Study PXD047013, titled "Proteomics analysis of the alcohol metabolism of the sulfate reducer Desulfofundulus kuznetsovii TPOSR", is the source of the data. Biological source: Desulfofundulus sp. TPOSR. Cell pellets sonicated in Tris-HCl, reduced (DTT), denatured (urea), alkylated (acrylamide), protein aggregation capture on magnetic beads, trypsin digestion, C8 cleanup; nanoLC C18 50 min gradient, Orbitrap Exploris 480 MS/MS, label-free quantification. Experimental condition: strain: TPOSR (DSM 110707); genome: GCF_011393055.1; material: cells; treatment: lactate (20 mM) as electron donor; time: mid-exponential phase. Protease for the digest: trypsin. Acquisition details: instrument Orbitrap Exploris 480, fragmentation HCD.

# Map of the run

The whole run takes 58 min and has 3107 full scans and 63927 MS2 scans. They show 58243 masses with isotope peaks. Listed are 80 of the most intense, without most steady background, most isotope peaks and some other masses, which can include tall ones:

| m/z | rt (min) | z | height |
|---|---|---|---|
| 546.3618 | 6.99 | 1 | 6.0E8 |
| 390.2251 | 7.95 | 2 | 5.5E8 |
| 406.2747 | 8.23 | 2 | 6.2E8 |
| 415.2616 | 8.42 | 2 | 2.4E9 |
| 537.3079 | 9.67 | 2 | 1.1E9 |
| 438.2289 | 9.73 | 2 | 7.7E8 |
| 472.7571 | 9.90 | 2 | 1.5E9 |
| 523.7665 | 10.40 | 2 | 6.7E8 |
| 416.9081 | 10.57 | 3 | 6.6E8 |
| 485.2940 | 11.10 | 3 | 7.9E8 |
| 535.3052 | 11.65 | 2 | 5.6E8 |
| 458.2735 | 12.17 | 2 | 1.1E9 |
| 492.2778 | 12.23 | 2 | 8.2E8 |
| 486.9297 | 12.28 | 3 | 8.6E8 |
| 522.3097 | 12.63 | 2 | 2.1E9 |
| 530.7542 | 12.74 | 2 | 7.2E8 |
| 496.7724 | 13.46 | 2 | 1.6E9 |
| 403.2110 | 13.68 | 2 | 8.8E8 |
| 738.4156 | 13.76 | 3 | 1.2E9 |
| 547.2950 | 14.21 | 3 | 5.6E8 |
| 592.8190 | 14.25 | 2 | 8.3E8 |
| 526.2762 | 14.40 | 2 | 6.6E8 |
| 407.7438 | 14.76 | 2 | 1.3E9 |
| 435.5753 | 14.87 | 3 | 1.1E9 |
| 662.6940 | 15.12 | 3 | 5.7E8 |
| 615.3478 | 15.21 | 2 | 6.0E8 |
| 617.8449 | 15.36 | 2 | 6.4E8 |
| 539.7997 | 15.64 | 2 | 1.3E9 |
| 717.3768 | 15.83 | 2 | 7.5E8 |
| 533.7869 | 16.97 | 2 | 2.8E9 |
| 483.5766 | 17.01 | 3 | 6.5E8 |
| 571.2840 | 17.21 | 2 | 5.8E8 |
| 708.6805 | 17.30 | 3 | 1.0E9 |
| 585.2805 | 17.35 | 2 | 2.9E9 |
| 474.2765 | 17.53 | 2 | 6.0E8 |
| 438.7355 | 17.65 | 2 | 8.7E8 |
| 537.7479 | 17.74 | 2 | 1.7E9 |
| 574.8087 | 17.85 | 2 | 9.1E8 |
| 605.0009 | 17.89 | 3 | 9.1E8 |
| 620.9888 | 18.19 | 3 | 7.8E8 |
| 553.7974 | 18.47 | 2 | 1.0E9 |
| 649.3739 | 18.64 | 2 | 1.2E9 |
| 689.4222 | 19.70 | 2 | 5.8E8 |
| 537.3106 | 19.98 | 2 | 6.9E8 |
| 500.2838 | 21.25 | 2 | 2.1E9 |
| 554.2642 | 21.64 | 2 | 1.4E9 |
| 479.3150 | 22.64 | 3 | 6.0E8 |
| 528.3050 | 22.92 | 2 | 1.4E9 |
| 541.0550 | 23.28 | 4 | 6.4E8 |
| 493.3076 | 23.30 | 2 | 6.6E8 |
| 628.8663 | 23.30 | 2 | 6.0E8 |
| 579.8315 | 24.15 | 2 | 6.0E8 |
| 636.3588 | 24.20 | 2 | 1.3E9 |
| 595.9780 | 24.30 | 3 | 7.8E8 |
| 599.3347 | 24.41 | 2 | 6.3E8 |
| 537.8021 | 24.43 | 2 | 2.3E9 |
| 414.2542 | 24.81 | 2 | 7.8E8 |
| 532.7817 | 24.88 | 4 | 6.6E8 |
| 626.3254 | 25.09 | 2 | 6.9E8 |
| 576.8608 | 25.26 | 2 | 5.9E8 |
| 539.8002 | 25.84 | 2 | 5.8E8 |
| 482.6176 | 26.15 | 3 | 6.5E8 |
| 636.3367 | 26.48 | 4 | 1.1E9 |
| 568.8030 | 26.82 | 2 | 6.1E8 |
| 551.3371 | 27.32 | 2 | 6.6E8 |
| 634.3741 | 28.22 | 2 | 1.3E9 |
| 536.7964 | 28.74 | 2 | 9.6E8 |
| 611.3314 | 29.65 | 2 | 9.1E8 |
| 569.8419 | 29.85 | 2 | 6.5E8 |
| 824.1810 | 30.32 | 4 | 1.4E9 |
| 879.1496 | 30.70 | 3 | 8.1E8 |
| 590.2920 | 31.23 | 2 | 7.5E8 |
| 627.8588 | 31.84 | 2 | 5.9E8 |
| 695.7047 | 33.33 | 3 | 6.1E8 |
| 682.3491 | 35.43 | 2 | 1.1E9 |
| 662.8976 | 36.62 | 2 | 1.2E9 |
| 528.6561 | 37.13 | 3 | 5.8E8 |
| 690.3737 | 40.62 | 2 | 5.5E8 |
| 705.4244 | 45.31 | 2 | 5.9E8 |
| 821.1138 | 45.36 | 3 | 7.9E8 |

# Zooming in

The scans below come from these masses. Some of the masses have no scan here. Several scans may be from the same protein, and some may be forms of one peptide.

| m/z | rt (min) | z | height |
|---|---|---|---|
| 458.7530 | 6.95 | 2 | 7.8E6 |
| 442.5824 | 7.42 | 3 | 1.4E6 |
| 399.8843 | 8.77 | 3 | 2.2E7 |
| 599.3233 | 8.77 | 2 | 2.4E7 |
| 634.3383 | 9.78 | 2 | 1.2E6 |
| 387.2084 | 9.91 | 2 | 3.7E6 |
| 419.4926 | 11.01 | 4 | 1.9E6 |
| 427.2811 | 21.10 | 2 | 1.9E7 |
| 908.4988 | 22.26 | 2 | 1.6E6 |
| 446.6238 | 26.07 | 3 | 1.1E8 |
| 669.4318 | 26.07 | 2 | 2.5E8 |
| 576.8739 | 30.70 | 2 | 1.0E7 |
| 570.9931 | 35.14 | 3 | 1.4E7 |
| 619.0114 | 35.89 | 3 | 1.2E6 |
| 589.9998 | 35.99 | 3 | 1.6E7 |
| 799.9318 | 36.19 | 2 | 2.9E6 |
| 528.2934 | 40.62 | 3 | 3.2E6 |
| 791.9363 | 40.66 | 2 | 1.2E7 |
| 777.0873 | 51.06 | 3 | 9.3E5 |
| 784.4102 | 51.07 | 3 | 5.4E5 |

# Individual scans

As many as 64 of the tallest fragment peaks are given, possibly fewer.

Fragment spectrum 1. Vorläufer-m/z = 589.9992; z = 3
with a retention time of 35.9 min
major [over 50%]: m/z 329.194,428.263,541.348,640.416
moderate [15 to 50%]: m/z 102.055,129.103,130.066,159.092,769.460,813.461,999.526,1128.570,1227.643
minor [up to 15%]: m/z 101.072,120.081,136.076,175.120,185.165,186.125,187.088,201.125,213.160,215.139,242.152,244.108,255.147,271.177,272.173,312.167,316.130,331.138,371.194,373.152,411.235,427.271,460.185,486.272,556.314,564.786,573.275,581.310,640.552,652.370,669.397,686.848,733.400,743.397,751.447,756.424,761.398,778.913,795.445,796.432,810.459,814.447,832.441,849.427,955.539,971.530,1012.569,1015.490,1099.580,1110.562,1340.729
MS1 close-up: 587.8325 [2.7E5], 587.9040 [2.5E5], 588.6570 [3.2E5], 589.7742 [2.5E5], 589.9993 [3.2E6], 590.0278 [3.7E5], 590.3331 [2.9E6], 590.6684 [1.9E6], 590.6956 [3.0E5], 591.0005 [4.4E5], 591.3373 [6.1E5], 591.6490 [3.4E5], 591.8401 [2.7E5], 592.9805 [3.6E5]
Peak identities: immonium Q (101.07), immonium E (102.06), immonium W (159.09), y1 (175.12), int VL-CO (185.17), b2 (186.13), int LS (201.13), int VL (213.16), int LQ (242.15), int GW (244.11), y2-NH3 (255.15), y5(2+) (271.18), y2 (272.17), y3-NH3 (312.17), int WE (316.13), y3 (329.19), int LQE (371.19), int GWE (373.15), y4-NH3 (411.24), b4 (427.27), y4 (428.26), int SGWE (460.19), y5 (541.35), b5 (556.31), b10(2+) (564.79), y6 (640.42), b6-NH3 (652.37), b6 (669.40), y7-H2O (751.45), b7 (756.42), y7 (769.46), b8-H2O (795.45), b8-NH3 (796.43), y8 (955.54), a9 (971.53), b9 (999.53), y9 (1012.57), b10-H2O (1110.56), b10 (1128.57), b11 (1227.64), b12 (1340.73)
First choice: GKLQELSGWEVLVGPR, probability 0.95

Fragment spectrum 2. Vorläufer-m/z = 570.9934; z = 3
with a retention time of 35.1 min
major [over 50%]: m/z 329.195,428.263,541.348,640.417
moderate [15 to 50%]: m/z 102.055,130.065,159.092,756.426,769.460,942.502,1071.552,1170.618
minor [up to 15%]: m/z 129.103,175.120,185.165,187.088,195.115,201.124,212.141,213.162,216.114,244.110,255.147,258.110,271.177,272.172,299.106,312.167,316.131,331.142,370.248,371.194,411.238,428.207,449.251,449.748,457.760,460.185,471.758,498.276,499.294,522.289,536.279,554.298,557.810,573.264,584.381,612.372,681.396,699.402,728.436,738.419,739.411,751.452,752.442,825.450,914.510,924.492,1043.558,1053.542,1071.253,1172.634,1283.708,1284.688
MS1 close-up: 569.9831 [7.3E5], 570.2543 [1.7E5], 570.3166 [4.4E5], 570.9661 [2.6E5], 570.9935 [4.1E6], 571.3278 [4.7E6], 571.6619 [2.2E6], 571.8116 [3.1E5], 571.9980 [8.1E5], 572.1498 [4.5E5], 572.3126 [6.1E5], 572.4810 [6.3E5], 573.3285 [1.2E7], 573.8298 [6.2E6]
Relative to scan 1, this peptide measures about 57.02 Da lighter. Recurring here: scan 1's y1, y2, y3, y4, y5, y5(2+), y6 and y7. Moved by the same mass: that scan's b4 to 370.25 (b3 here), b5 to 499.29 (b4 here), b6 to 612.37 (b5 here), b7 to 699.40 (b6 here), b9 to 942.50 (b8 here).
Peak identities: immonium E (102.06), immonium W (159.09), y1 (175.12), int VL-CO (185.17), int LS (201.12), int VL (213.16), int GW-CO (216.11), int GW (244.11), y2-NH3 (255.15), int QE (258.11), y5(2+) (271.18), y2 (272.17), y3-NH3 (312.17), int WE (316.13), y3 (329.20), int SGW (331.14), b3 (370.25), int LQE (371.19), y4-NH3 (411.24), y4 (428.26), int SGWE (460.19), b8(2+) (471.76), y9-NH3(2+) (498.28), b4 (499.29), b9(2+) (536.28), y5 (541.35), a5 (584.38), b5 (612.37), y6 (640.42), b6-H2O (681.40), b6 (699.40), a7 (728.44), b7-H2O (738.42), y7-H2O (751.45), b7 (756.43), y7 (769.46), a8 (914.51), b8-H2O (924.49), b8 (942.50), a9 (1043.56), b9-H2O (1053.54), b9 (1071.55), b10 (1170.62), b11 (1283.71)
First choice: KLQELSGWEVLVGPR, probability 0.99

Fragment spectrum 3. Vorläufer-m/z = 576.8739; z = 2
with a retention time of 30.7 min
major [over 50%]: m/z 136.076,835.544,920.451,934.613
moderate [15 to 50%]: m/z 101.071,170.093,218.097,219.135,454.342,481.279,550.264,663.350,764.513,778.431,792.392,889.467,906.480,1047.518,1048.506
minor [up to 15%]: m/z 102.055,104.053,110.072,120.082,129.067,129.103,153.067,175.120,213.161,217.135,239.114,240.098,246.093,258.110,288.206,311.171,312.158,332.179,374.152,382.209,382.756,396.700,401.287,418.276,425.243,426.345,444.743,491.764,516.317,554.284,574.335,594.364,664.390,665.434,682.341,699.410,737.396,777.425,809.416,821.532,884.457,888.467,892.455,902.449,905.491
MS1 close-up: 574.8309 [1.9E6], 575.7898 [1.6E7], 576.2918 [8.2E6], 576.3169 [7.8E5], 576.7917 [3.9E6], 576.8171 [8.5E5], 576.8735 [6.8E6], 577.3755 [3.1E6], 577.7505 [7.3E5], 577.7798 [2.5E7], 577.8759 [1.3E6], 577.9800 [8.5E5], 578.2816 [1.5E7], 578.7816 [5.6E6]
Peak identities: y2 (219.14), int PGGV (311.17), int PGGVA (382.21), b8(2+) (382.76), b9(2+) (418.28), a4 (426.35), b4 (454.34), int PGGVAV (481.28), b7 (665.43), y8 (699.41), b8 (764.51), b9 (835.54), b10 (934.61)
First choice: KVIIPGGVAVLS, probability 0.70

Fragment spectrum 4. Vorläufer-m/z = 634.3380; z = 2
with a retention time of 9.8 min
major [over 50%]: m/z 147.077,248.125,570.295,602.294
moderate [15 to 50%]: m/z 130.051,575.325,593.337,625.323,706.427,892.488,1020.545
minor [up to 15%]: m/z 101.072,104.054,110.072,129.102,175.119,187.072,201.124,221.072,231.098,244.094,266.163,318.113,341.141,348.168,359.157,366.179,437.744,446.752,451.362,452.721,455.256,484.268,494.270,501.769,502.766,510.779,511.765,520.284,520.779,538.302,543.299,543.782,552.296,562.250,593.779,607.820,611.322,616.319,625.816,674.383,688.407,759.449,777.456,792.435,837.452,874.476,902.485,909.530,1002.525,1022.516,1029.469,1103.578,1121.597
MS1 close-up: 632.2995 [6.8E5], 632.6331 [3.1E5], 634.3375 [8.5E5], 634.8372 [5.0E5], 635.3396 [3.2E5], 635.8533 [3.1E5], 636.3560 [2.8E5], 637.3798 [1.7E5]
Peak identities: immonium Q (101.07), immonium H (110.07), y1-NH3 (130.05), y1 (147.08), int AD (187.07), a2 (201.12), y2-NH3 (231.10), int DQ (244.09), y2 (248.13), int HK (266.16), b3-H2O (348.17), y3-NH3 (359.16), b3 (366.18), b8-H2O(2+) (437.74), b8(2+) (446.75), b4 (494.27), b9-H2O(2+) (501.77), b9(2+) (510.78), y9-NH3(2+) (511.77), y9(2+) (520.28), b10-H2O(2+) (552.30), y5 (562.25), b5-H2O (575.33), b5 (593.34), precursor-H2O(2+) (625.32), precursor-NH3(2+) (625.82), b6-H2O (688.41), b6 (706.43), b7-H2O (759.45), b7 (777.46), b8-H2O (874.48), b8 (892.49), y8 (902.49), b9-H2O (1002.53), b9 (1020.55), y9-NH3 (1022.52), b10-H2O (1103.58), b10 (1121.60)
First choice: EVHKVLADQTQ, probability 0.99

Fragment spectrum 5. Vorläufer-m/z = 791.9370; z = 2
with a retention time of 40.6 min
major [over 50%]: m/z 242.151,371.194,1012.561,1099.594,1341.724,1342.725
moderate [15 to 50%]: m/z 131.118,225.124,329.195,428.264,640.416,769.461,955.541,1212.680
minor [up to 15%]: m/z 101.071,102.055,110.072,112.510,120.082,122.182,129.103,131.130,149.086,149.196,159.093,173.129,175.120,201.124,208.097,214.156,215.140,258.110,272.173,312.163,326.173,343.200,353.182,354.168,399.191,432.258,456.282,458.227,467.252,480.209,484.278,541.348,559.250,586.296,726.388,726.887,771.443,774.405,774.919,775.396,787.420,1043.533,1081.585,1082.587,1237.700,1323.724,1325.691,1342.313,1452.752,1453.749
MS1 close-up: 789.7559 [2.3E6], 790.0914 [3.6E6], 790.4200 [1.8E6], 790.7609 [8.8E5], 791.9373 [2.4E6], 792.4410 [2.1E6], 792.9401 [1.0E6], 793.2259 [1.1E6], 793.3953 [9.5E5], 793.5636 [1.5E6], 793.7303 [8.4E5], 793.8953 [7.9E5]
Compared with scan 2, this peptide measures about 128.10 Da lighter. The peaks in common include scan 2's y1, y2, y3, y4, y5, y6 and y7. Shifted by that mass: that scan's b3 to 242.15 (b2 here), b4 to 371.19 (b3 here), b5 to 484.28 (b4 here).
Peak identities: immonium Q (101.07), immonium E (102.06), immonium W (159.09), int LS-CO (173.13), y1 (175.12), int LS (201.12), a2 (214.16), b2-NH3 (225.12), b2 (242.15), int QE (258.11), y2 (272.17), y3 (329.20), a3 (343.20), b3-H2O (353.18), b3-NH3 (354.17), b3 (371.19), y4 (428.26), a4 (456.28), int QELS (458.23), b4-NH3 (467.25), b4 (484.28), y5 (541.35), y6 (640.42), y13-H2O(2+) (726.39), y13-NH3(2+) (726.89), y7 (769.46), y8 (955.54), y9 (1012.56), y10-H2O (1081.59), y10-H2O M+1 (1082.59), y10 (1099.59), y11 (1212.68), y12 (1341.72), y12 M+1 (1342.73), y13-NH3 (1452.75), y13-NH3 M+1 (1453.75)
First choice: LQELSGWEVLVGPR, probability 0.99

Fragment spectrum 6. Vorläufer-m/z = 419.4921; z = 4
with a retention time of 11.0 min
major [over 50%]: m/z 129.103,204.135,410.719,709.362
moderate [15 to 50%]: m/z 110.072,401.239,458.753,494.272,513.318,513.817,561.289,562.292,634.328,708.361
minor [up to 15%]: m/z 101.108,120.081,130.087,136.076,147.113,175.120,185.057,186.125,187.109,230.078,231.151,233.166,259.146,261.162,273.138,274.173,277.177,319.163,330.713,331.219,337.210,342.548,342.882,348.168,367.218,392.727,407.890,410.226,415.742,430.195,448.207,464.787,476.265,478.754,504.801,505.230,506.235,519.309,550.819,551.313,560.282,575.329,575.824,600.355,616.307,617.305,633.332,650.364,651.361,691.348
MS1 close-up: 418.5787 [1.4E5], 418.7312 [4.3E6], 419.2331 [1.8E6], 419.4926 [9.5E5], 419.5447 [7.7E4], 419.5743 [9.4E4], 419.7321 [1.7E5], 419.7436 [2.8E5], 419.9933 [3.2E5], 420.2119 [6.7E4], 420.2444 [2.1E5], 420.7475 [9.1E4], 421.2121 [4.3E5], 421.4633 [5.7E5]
Peak identities: immonium K (101.11), immonium H (110.07), y1 (175.12), y2 (331.22), y5(2+) (337.21), b3 (348.17), y6-NH3(2+) (392.73), y6(2+) (401.24), y7(2+) (458.75), b4 (476.27), y8(2+) (494.27), y9(2+) (550.82), b5 (575.33), y10(2+) (600.36)
First choice: [Glu->pyro-Glu]-EVHKVLADQTQIRR, probability 0.65

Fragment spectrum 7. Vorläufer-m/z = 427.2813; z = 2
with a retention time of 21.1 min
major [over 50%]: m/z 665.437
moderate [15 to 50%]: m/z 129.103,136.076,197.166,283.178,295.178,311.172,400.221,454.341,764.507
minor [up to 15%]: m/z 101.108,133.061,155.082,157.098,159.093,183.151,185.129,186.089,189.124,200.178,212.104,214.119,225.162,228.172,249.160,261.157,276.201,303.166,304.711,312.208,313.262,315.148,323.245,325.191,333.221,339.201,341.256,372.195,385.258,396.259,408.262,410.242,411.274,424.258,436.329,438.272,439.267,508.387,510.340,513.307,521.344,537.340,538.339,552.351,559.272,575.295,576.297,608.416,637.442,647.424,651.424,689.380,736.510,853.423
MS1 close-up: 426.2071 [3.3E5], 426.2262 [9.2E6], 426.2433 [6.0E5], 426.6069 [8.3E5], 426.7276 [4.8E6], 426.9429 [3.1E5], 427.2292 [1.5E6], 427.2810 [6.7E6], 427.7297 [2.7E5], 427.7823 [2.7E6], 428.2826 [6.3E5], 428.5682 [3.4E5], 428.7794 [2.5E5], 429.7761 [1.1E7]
Peak identities: a1 (101.11), int GV-CO (129.10), int PG (155.08), int GV (157.10), y2 (189.12), a2 (200.18), int PGG (212.10), int GGV (214.12), b2 (228.17), b5(2+) (276.20), y4 (303.17), b6(2+) (304.71), int PGGV (311.17), a3 (313.26), b3-H2O (323.25), int IPGG (325.19), b7(2+) (333.22), b3 (341.26), y5 (400.22), b4-H2O (436.33), b4 (454.34), y6 (513.31), b6 (608.42), a7 (637.44), b7-H2O (647.42), b7 (665.44), a8 (736.51), b8 (764.51)
First choice: KVIIPGGVA, probability 0.99

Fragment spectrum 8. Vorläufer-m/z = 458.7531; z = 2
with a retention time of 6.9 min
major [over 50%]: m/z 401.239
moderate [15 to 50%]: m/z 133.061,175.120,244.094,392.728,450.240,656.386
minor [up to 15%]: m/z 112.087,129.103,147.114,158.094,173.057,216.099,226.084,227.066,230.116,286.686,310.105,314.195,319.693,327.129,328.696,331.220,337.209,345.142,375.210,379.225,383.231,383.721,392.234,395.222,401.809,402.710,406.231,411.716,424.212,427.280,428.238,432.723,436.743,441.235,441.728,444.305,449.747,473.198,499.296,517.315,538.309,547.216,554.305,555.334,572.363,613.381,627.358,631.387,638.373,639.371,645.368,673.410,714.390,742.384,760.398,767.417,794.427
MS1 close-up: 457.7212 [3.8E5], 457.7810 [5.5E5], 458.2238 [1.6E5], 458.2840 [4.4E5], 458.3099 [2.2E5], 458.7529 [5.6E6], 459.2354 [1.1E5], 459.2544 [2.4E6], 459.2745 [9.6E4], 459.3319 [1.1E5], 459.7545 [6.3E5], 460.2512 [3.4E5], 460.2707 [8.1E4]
Peak identities: immonium R-NH3 (112.09), y1-NH3 (158.09), y1 (175.12), a2 (216.10), b2-H2O (226.08), b2-NH3 (227.07), int QT (230.12), b2 (244.09), y4(2+) (286.69), y2-NH3 (314.20), b3-H2O (327.13), y5-NH3(2+) (328.70), y2 (331.22), y5(2+) (337.21), b3 (345.14), y6-H2O(2+) (392.23), y6-NH3(2+) (392.73), y6(2+) (401.24), y3-NH3 (427.28), y3 (444.31), precursor-H2O(2+) (449.75), precursor-NH3(2+) (450.24), b4 (473.20), int TQIR (499.30), y4-NH3 (555.33), y4 (572.36), y5-NH3 (656.39), y5 (673.41), a6 (714.39), b6 (742.38)
First choice: DQTQIRR, probability 0.99

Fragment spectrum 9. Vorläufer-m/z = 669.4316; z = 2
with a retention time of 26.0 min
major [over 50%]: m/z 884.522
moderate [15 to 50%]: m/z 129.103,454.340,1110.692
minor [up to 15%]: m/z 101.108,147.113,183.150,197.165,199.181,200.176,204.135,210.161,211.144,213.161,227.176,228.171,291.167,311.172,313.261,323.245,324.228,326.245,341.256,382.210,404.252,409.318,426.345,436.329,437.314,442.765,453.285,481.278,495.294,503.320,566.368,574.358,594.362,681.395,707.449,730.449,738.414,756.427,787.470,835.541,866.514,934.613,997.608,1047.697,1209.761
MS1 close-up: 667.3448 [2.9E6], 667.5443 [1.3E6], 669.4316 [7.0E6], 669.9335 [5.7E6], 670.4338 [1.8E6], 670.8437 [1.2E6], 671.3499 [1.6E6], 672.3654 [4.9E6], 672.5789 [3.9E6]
Against scan 7, this peptide measures about 484.30 Da heavier. Recurring here: scan 7's b2, b3 and b4. Shifted by that mass: scan 7's y4 to 787.47 (y9 here), y5 to 884.52 (y10 here), y6 to 997.61 (y11 here).
Peak identities: a1 (101.11), y1-H2O (129.10), y1 (147.11), int II-CO (199.18), a2 (200.18), y2 (204.14), b2-H2O (210.16), b2-NH3 (211.14), int VI (213.16), int II (227.18), b2 (228.17), y3 (291.17), int PGGV (311.17), a3 (313.26), b3-H2O (323.25), b3-NH3 (324.23), int VII (326.25), b3 (341.26), int PGGVA (382.21), y4 (404.25), a4 (426.35), b4-H2O (436.33), b4-NH3 (437.31), y10(2+) (442.77), b4 (454.34), int PGGVAV (481.28), y5 (503.32), y6 (574.36), y8 (730.45), y9 (787.47), b9 (835.54), y10-H2O (866.51), y10 (884.52), b10 (934.61), y11 (997.61), b11 (1047.70), y12 (1110.69), y13 (1209.76)
First choice: KVIIPGGVAVLSGK, probability 0.99

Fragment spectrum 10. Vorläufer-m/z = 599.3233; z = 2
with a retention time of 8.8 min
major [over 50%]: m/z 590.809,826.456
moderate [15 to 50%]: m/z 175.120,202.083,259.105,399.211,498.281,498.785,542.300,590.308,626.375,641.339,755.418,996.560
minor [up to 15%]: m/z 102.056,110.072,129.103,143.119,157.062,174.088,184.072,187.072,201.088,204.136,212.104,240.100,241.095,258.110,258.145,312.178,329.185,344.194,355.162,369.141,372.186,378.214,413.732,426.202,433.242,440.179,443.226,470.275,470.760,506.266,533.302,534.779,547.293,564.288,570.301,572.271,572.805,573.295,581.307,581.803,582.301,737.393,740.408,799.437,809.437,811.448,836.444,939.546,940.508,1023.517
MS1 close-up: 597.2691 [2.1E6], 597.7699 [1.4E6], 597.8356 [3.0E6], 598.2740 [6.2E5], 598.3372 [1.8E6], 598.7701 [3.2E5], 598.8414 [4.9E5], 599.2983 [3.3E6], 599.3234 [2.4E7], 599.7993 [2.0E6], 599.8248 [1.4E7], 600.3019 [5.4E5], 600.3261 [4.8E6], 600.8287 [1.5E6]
Peak identities: immonium E (102.06), immonium H (110.07), a2 (174.09), y1 (175.12), b2-H2O (184.07), int AE (201.09), b2 (202.08), b3-H2O (241.10), int EK (258.15), b3 (259.11), y2 (312.18), int AEK (329.19), a4 (344.19), b4-NH3 (355.16), b4 (372.19), y6(2+) (378.21), y3 (399.21), y7(2+) (413.73), b5-NH3 (426.20), b5 (443.23), y8(2+) (470.28), y4 (498.28), y9(2+) (498.79), y10-H2O(2+) (533.30), y10(2+) (542.30), b6 (572.27), precursor-NH3(2+) (590.81), y5 (626.38), y6 (755.42), b8 (799.44), y7-NH3 (809.44), y7 (826.46), y8 (939.55), y9 (996.56), b10 (1023.52)
First choice: NSGIAEKVSHR, probability 0.99
Likely interfering peptide: EGAEAVAHGATGK, charge 2, m/z 599.30; its peaks: b2 (187.07), y2 (204.14), b3 (258.11), y5 (433.24), y6 (570.30), y7 (641.34), y8 (740.41), y9 (811.45)

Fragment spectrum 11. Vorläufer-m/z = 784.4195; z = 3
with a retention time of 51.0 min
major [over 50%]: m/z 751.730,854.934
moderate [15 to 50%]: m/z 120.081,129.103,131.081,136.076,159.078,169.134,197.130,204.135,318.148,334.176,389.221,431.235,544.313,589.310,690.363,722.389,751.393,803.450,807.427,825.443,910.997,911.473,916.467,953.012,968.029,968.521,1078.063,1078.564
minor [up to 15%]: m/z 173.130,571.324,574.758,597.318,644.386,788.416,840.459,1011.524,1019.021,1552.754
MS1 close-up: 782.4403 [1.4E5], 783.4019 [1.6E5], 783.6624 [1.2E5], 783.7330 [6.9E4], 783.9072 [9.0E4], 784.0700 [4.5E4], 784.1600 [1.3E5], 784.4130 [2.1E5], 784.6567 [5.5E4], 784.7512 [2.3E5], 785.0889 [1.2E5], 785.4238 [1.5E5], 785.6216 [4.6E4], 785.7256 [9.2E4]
Peak identities: y1-H2O (129.10), immonium Y (136.08), a2 (169.13), b2 (197.13), y2 (204.14), int PGY (318.15), int GYI (334.18), int PGYI (431.24), int PGYIL (544.31), y12-H2O(2+) (571.32), y6 (589.31), y7 (690.36), y22(3+) (751.39), y22(3+) M+1 (751.73), y8 (803.45), y17(2+) (854.93), y18(2+) (911.47), y19(2+) (968.03), y21(2+) (1078.06), y21(2+) M+1 (1078.56)
First choice: VPGYILPVDTDGISVLTGWAAGK with a sodium ion in place of a proton (+21.982 Da); the site is not settled, probability 0.40

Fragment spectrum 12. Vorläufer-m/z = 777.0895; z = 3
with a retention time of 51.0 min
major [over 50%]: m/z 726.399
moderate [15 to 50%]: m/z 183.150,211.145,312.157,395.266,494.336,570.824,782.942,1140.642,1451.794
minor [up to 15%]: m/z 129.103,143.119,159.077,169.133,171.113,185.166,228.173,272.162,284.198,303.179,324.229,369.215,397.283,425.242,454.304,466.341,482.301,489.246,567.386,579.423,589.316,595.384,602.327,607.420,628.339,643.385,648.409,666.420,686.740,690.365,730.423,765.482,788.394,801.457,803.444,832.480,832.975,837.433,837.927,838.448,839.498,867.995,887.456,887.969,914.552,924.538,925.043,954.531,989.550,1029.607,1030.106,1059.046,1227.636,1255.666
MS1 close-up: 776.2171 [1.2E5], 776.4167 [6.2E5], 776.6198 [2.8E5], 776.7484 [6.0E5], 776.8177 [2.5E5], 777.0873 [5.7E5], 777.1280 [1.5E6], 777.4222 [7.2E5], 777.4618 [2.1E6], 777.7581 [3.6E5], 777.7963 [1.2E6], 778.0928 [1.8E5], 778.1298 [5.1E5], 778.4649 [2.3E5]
Peak identities: y1-H2O (129.10), a2 (169.13), y6 (589.32), b6 (643.39), y7 (690.37), y8 (803.44), b8 (839.50), b9 (954.53), y10 (989.55), b12 (1227.64)
First choice: VPGYILPVDTDGISVLTGWAAGK, probability 0.90

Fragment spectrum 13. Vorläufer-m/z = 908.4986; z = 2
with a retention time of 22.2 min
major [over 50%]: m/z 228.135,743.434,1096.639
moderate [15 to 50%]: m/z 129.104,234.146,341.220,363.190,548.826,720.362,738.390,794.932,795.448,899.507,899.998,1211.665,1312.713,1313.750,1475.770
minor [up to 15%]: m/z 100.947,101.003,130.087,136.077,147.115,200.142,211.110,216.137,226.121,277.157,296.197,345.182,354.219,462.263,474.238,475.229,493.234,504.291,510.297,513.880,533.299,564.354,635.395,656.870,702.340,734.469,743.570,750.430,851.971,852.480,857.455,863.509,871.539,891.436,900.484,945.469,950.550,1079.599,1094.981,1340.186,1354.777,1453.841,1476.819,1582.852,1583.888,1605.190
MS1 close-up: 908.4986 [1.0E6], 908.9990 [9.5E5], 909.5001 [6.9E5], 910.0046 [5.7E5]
Peak identities: y1-H2O (129.10), y1-NH3 (130.09), immonium Y (136.08), y1 (147.12), a2 (200.14), b2-NH3 (211.11), y2-H2O (216.14), int PQ (226.12), b2 (228.14), y2 (234.15), int IY (277.16), b3 (341.22), y3-H2O (345.18), y3 (363.19), y4 (462.26), int IYTD (493.23), b4 (504.29), int PIAVE (510.30), y5 (533.30), y10(2+) (548.83), int PQKPI (564.35), int PQKPIA (635.40), y12(2+) (656.87), b6-H2O (702.34), b6 (720.36), y13(2+) (738.39), y7 (743.43), y14(2+) (794.93), y15(2+) (851.97), y8 (871.54), precursor-H2O(2+) (899.51), precursor-NH3(2+) (900.00), b8 (945.47), y10-NH3 (1079.60), y10 (1096.64), y11 (1211.67), y12 (1312.71), y13 (1475.77), b14 (1582.85)
First choice: LNIYTDPQKPIAVESK, probability 0.99

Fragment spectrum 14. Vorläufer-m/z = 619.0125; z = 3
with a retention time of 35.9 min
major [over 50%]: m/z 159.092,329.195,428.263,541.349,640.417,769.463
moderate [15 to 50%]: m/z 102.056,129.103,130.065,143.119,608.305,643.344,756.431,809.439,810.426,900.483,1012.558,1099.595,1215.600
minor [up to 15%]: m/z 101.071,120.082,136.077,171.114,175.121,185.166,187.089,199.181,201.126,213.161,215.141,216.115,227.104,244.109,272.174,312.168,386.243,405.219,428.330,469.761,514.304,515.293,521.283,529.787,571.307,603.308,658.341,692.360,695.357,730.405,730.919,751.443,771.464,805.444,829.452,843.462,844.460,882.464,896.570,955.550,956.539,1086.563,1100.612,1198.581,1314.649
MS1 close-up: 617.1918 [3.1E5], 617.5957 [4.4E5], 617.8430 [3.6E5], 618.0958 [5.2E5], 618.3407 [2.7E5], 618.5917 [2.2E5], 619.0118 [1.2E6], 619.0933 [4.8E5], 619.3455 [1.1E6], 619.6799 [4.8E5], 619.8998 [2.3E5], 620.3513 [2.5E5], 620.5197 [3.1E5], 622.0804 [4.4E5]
Against scan 1, the neutral mass is about 87.04 Da heavier. The peaks in common include that scan's y2, y3, y4, y5, y6, y7, y8 and y9. Shifted by that mass: scan 1's b4 to 514.30 (b5 here), b5 to 643.34 (b6 here), b6 to 756.43 (b7 here), b7 to 843.46 (b8 here), b9 to 1086.56 (b10 here).
Peak identities: immonium Q (101.07), immonium E (102.06), immonium W (159.09), y1 (175.12), int VL-CO (185.17), int LS (201.13), int VL (213.16), int GW-CO (216.12), int GW (244.11), y2 (272.17), y3-NH3 (312.17), y3 (329.20), b4 (386.24), y4 (428.26), y8-NH3(2+) (469.76), b5 (514.30), y5 (541.35), b11(2+) (608.31), y6 (640.42), b6 (643.34), y7-H2O (751.44), b7 (756.43), y7 (769.46), b8 (843.46), b9-H2O (882.46), b9 (900.48), y8 (955.55), y9 (1012.56), b10 (1086.56), y10 (1099.60), b11-NH3 (1198.58), b11 (1215.60)
First choice: SGKLQELSGWEVLVGPR, probability 0.99

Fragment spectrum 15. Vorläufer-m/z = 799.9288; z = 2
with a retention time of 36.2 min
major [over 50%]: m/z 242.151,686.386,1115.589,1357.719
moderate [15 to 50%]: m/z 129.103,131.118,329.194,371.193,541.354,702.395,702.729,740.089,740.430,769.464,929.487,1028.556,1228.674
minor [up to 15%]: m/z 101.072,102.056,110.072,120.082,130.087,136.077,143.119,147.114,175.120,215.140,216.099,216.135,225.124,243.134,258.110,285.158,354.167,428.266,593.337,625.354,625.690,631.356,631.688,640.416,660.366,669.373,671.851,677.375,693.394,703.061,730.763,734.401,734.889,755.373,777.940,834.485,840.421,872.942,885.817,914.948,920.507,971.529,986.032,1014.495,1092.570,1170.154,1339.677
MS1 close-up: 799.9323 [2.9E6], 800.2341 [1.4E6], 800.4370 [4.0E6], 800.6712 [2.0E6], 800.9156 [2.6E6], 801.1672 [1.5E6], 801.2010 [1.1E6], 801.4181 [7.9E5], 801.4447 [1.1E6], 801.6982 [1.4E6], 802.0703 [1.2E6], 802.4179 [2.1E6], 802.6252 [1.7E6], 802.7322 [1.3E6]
Against scan 5, the neutral mass is about 15.98 Da heavier. Recurring here: that scan's b2, b3, y1, y3, y4, y5, y6 and y7. Moved by the same mass: scan 5's y8 to 971.53, y9 to 1028.56, y10 to 1115.59, y11 to 1228.67, y12 to 1357.72.
Peak identities: immonium Q (101.07), immonium E (102.06), y1 (175.12), int EL-CO (215.14), b2-NH3 (225.12), b2 (242.15), int EL (243.13), int QE (258.11), y3 (329.19), b3-NH3 (354.17), b3 (371.19), y4 (428.27), y5 (541.35), y6 (640.42), y7 (769.46), y8 (971.53), y9 (1028.56), y10 (1115.59), y11 (1228.67), y12 (1357.72)
First choice: LQELSGW[Oxidation]EVLVGPR, probability 0.90

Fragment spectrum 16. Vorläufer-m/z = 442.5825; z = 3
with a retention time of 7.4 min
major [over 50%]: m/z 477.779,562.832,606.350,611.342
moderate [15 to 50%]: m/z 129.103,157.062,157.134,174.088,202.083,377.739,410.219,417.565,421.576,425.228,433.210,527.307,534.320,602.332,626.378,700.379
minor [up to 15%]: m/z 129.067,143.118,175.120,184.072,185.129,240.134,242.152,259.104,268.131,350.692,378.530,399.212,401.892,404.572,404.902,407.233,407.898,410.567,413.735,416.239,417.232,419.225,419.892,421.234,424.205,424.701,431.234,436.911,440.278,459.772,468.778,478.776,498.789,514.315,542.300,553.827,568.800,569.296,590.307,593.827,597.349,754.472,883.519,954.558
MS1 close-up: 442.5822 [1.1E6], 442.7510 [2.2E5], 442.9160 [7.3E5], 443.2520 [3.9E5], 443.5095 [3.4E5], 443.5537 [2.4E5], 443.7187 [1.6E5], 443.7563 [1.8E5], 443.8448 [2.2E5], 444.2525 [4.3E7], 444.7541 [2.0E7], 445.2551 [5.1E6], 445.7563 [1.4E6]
Compared with scan 10, this peptide measures about 128.09 Da heavier. Shared peaks include that scan's b2 and b3. Shifted by that mass: that scan's y2 to 440.28 (y3 here), y3 to 527.31 (y4 here), y4 to 626.38 (y5 here), y5 to 754.47 (y6 here), y6 to 883.52 (y7 here).
Peak identities: y1-H2O (129.10), int IA-CO (157.13), a2 (174.09), b2-H2O (184.07), int IA (185.13), b2 (202.08), int GIA (242.15), b3 (259.10), y6(2+) (377.74), precursor-NH3(3+) (436.91), y3 (440.28), y8-H2O(2+) (468.78), y8(2+) (477.78), y4 (527.31), y9(2+) (534.32), y10-H2O(2+) (553.83), y10(2+) (562.83), y11-H2O(2+) (597.35), y11(2+) (606.35), y5 (626.38), y6 (754.47), y7 (883.52), y8 (954.56)
First choice: NSGIAEKVSHRK, probability 0.99

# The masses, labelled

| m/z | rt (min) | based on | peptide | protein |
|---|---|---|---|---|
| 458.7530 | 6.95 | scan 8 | DQTQIRR | CO-methylating acetyl-CoA synthase corrinoid iron-sulfur protein large subunit (A0A1M6DNA6) |
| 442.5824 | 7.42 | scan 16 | NSGIAEKVSHRK | CO-methylating acetyl-CoA synthase corrinoid iron-sulfur protein large subunit (A0A1M6DNA6) |
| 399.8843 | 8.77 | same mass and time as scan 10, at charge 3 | NSGIAEKVSHR | CO-methylating acetyl-CoA synthase corrinoid iron-sulfur protein large subunit (A0A1M6DNA6) |
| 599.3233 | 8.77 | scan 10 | NSGIAEKVSHR | CO-methylating acetyl-CoA synthase corrinoid iron-sulfur protein large subunit (A0A1M6DNA6) |
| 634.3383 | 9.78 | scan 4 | EVHKVLADQTQ | CO-methylating acetyl-CoA synthase corrinoid iron-sulfur protein large subunit (A0A1M6DNA6) |
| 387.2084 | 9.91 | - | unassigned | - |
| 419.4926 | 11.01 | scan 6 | [Glu->pyro-Glu]-EVHKVLADQTQIRR (uncertain) | CO-methylating acetyl-CoA synthase corrinoid iron-sulfur protein large subunit (A0A1M6DNA6), if the peptide is right |
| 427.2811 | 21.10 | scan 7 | KVIIPGGVA | CO-methylating acetyl-CoA synthase corrinoid iron-sulfur protein large subunit (A0A1M6DNA6) |
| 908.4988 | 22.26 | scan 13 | LNIYTDPQKPIAVESK | CO-methylating acetyl-CoA synthase corrinoid iron-sulfur protein large subunit (A0A1M6DNA6) |
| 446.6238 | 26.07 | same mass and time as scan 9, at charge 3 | KVIIPGGVAVLSGK | CO-methylating acetyl-CoA synthase corrinoid iron-sulfur protein large subunit (A0A1M6DNA6) |
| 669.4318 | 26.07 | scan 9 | KVIIPGGVAVLSGK | CO-methylating acetyl-CoA synthase corrinoid iron-sulfur protein large subunit (A0A1M6DNA6) |
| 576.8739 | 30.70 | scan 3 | KVIIPGGVAVLS (uncertain) | CO-methylating acetyl-CoA synthase corrinoid iron-sulfur protein large subunit (A0A1M6DNA6), if the peptide is right |
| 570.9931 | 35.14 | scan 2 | KLQELSGWEVLVGPR | CO-methylating acetyl-CoA synthase corrinoid iron-sulfur protein large subunit (A0A1M6DNA6) |
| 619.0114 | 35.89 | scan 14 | SGKLQELSGWEVLVGPR | CO-methylating acetyl-CoA synthase corrinoid iron-sulfur protein large subunit (A0A1M6DNA6) |
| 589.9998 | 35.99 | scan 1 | GKLQELSGWEVLVGPR | CO-methylating acetyl-CoA synthase corrinoid iron-sulfur protein large subunit (A0A1M6DNA6) |
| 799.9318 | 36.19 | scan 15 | LQELSGW[Oxidation]EVLVGPR | CO-methylating acetyl-CoA synthase corrinoid iron-sulfur protein large subunit (A0A1M6DNA6) |
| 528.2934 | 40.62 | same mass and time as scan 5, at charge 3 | LQELSGWEVLVGPR | CO-methylating acetyl-CoA synthase corrinoid iron-sulfur protein large subunit (A0A1M6DNA6) |
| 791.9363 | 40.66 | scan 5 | LQELSGWEVLVGPR | CO-methylating acetyl-CoA synthase corrinoid iron-sulfur protein large subunit (A0A1M6DNA6) |
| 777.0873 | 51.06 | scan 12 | VPGYILPVDTDGISVLTGWAAGK | CO-methylating acetyl-CoA synthase corrinoid iron-sulfur protein large subunit (A0A1M6DNA6) |
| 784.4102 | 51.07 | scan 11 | VPGYILPVDTDGISVLTGWAAGK plus a sodium ion in place of a proton (+21.982 Da), site not determined (only a guess) | CO-methylating acetyl-CoA synthase corrinoid iron-sulfur protein large subunit (A0A1M6DNA6), if the peptide is right |

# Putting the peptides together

- Scans 1, 2, 4, 5, 7, 8, 9, 10, 12, 13, 14, 15 and 16: 12 peptides of CO-methylating acetyl-CoA synthase corrinoid iron-sulfur protein large subunit (SAMN02745219_00979, A0A1M6DNA6, Desulfofundulus thermosubterraneus). These scans cover residues 237-250, 308-323, 358-380 and 392-430 of its 445 residues. Scans 3, 6 and 11 may belong here too.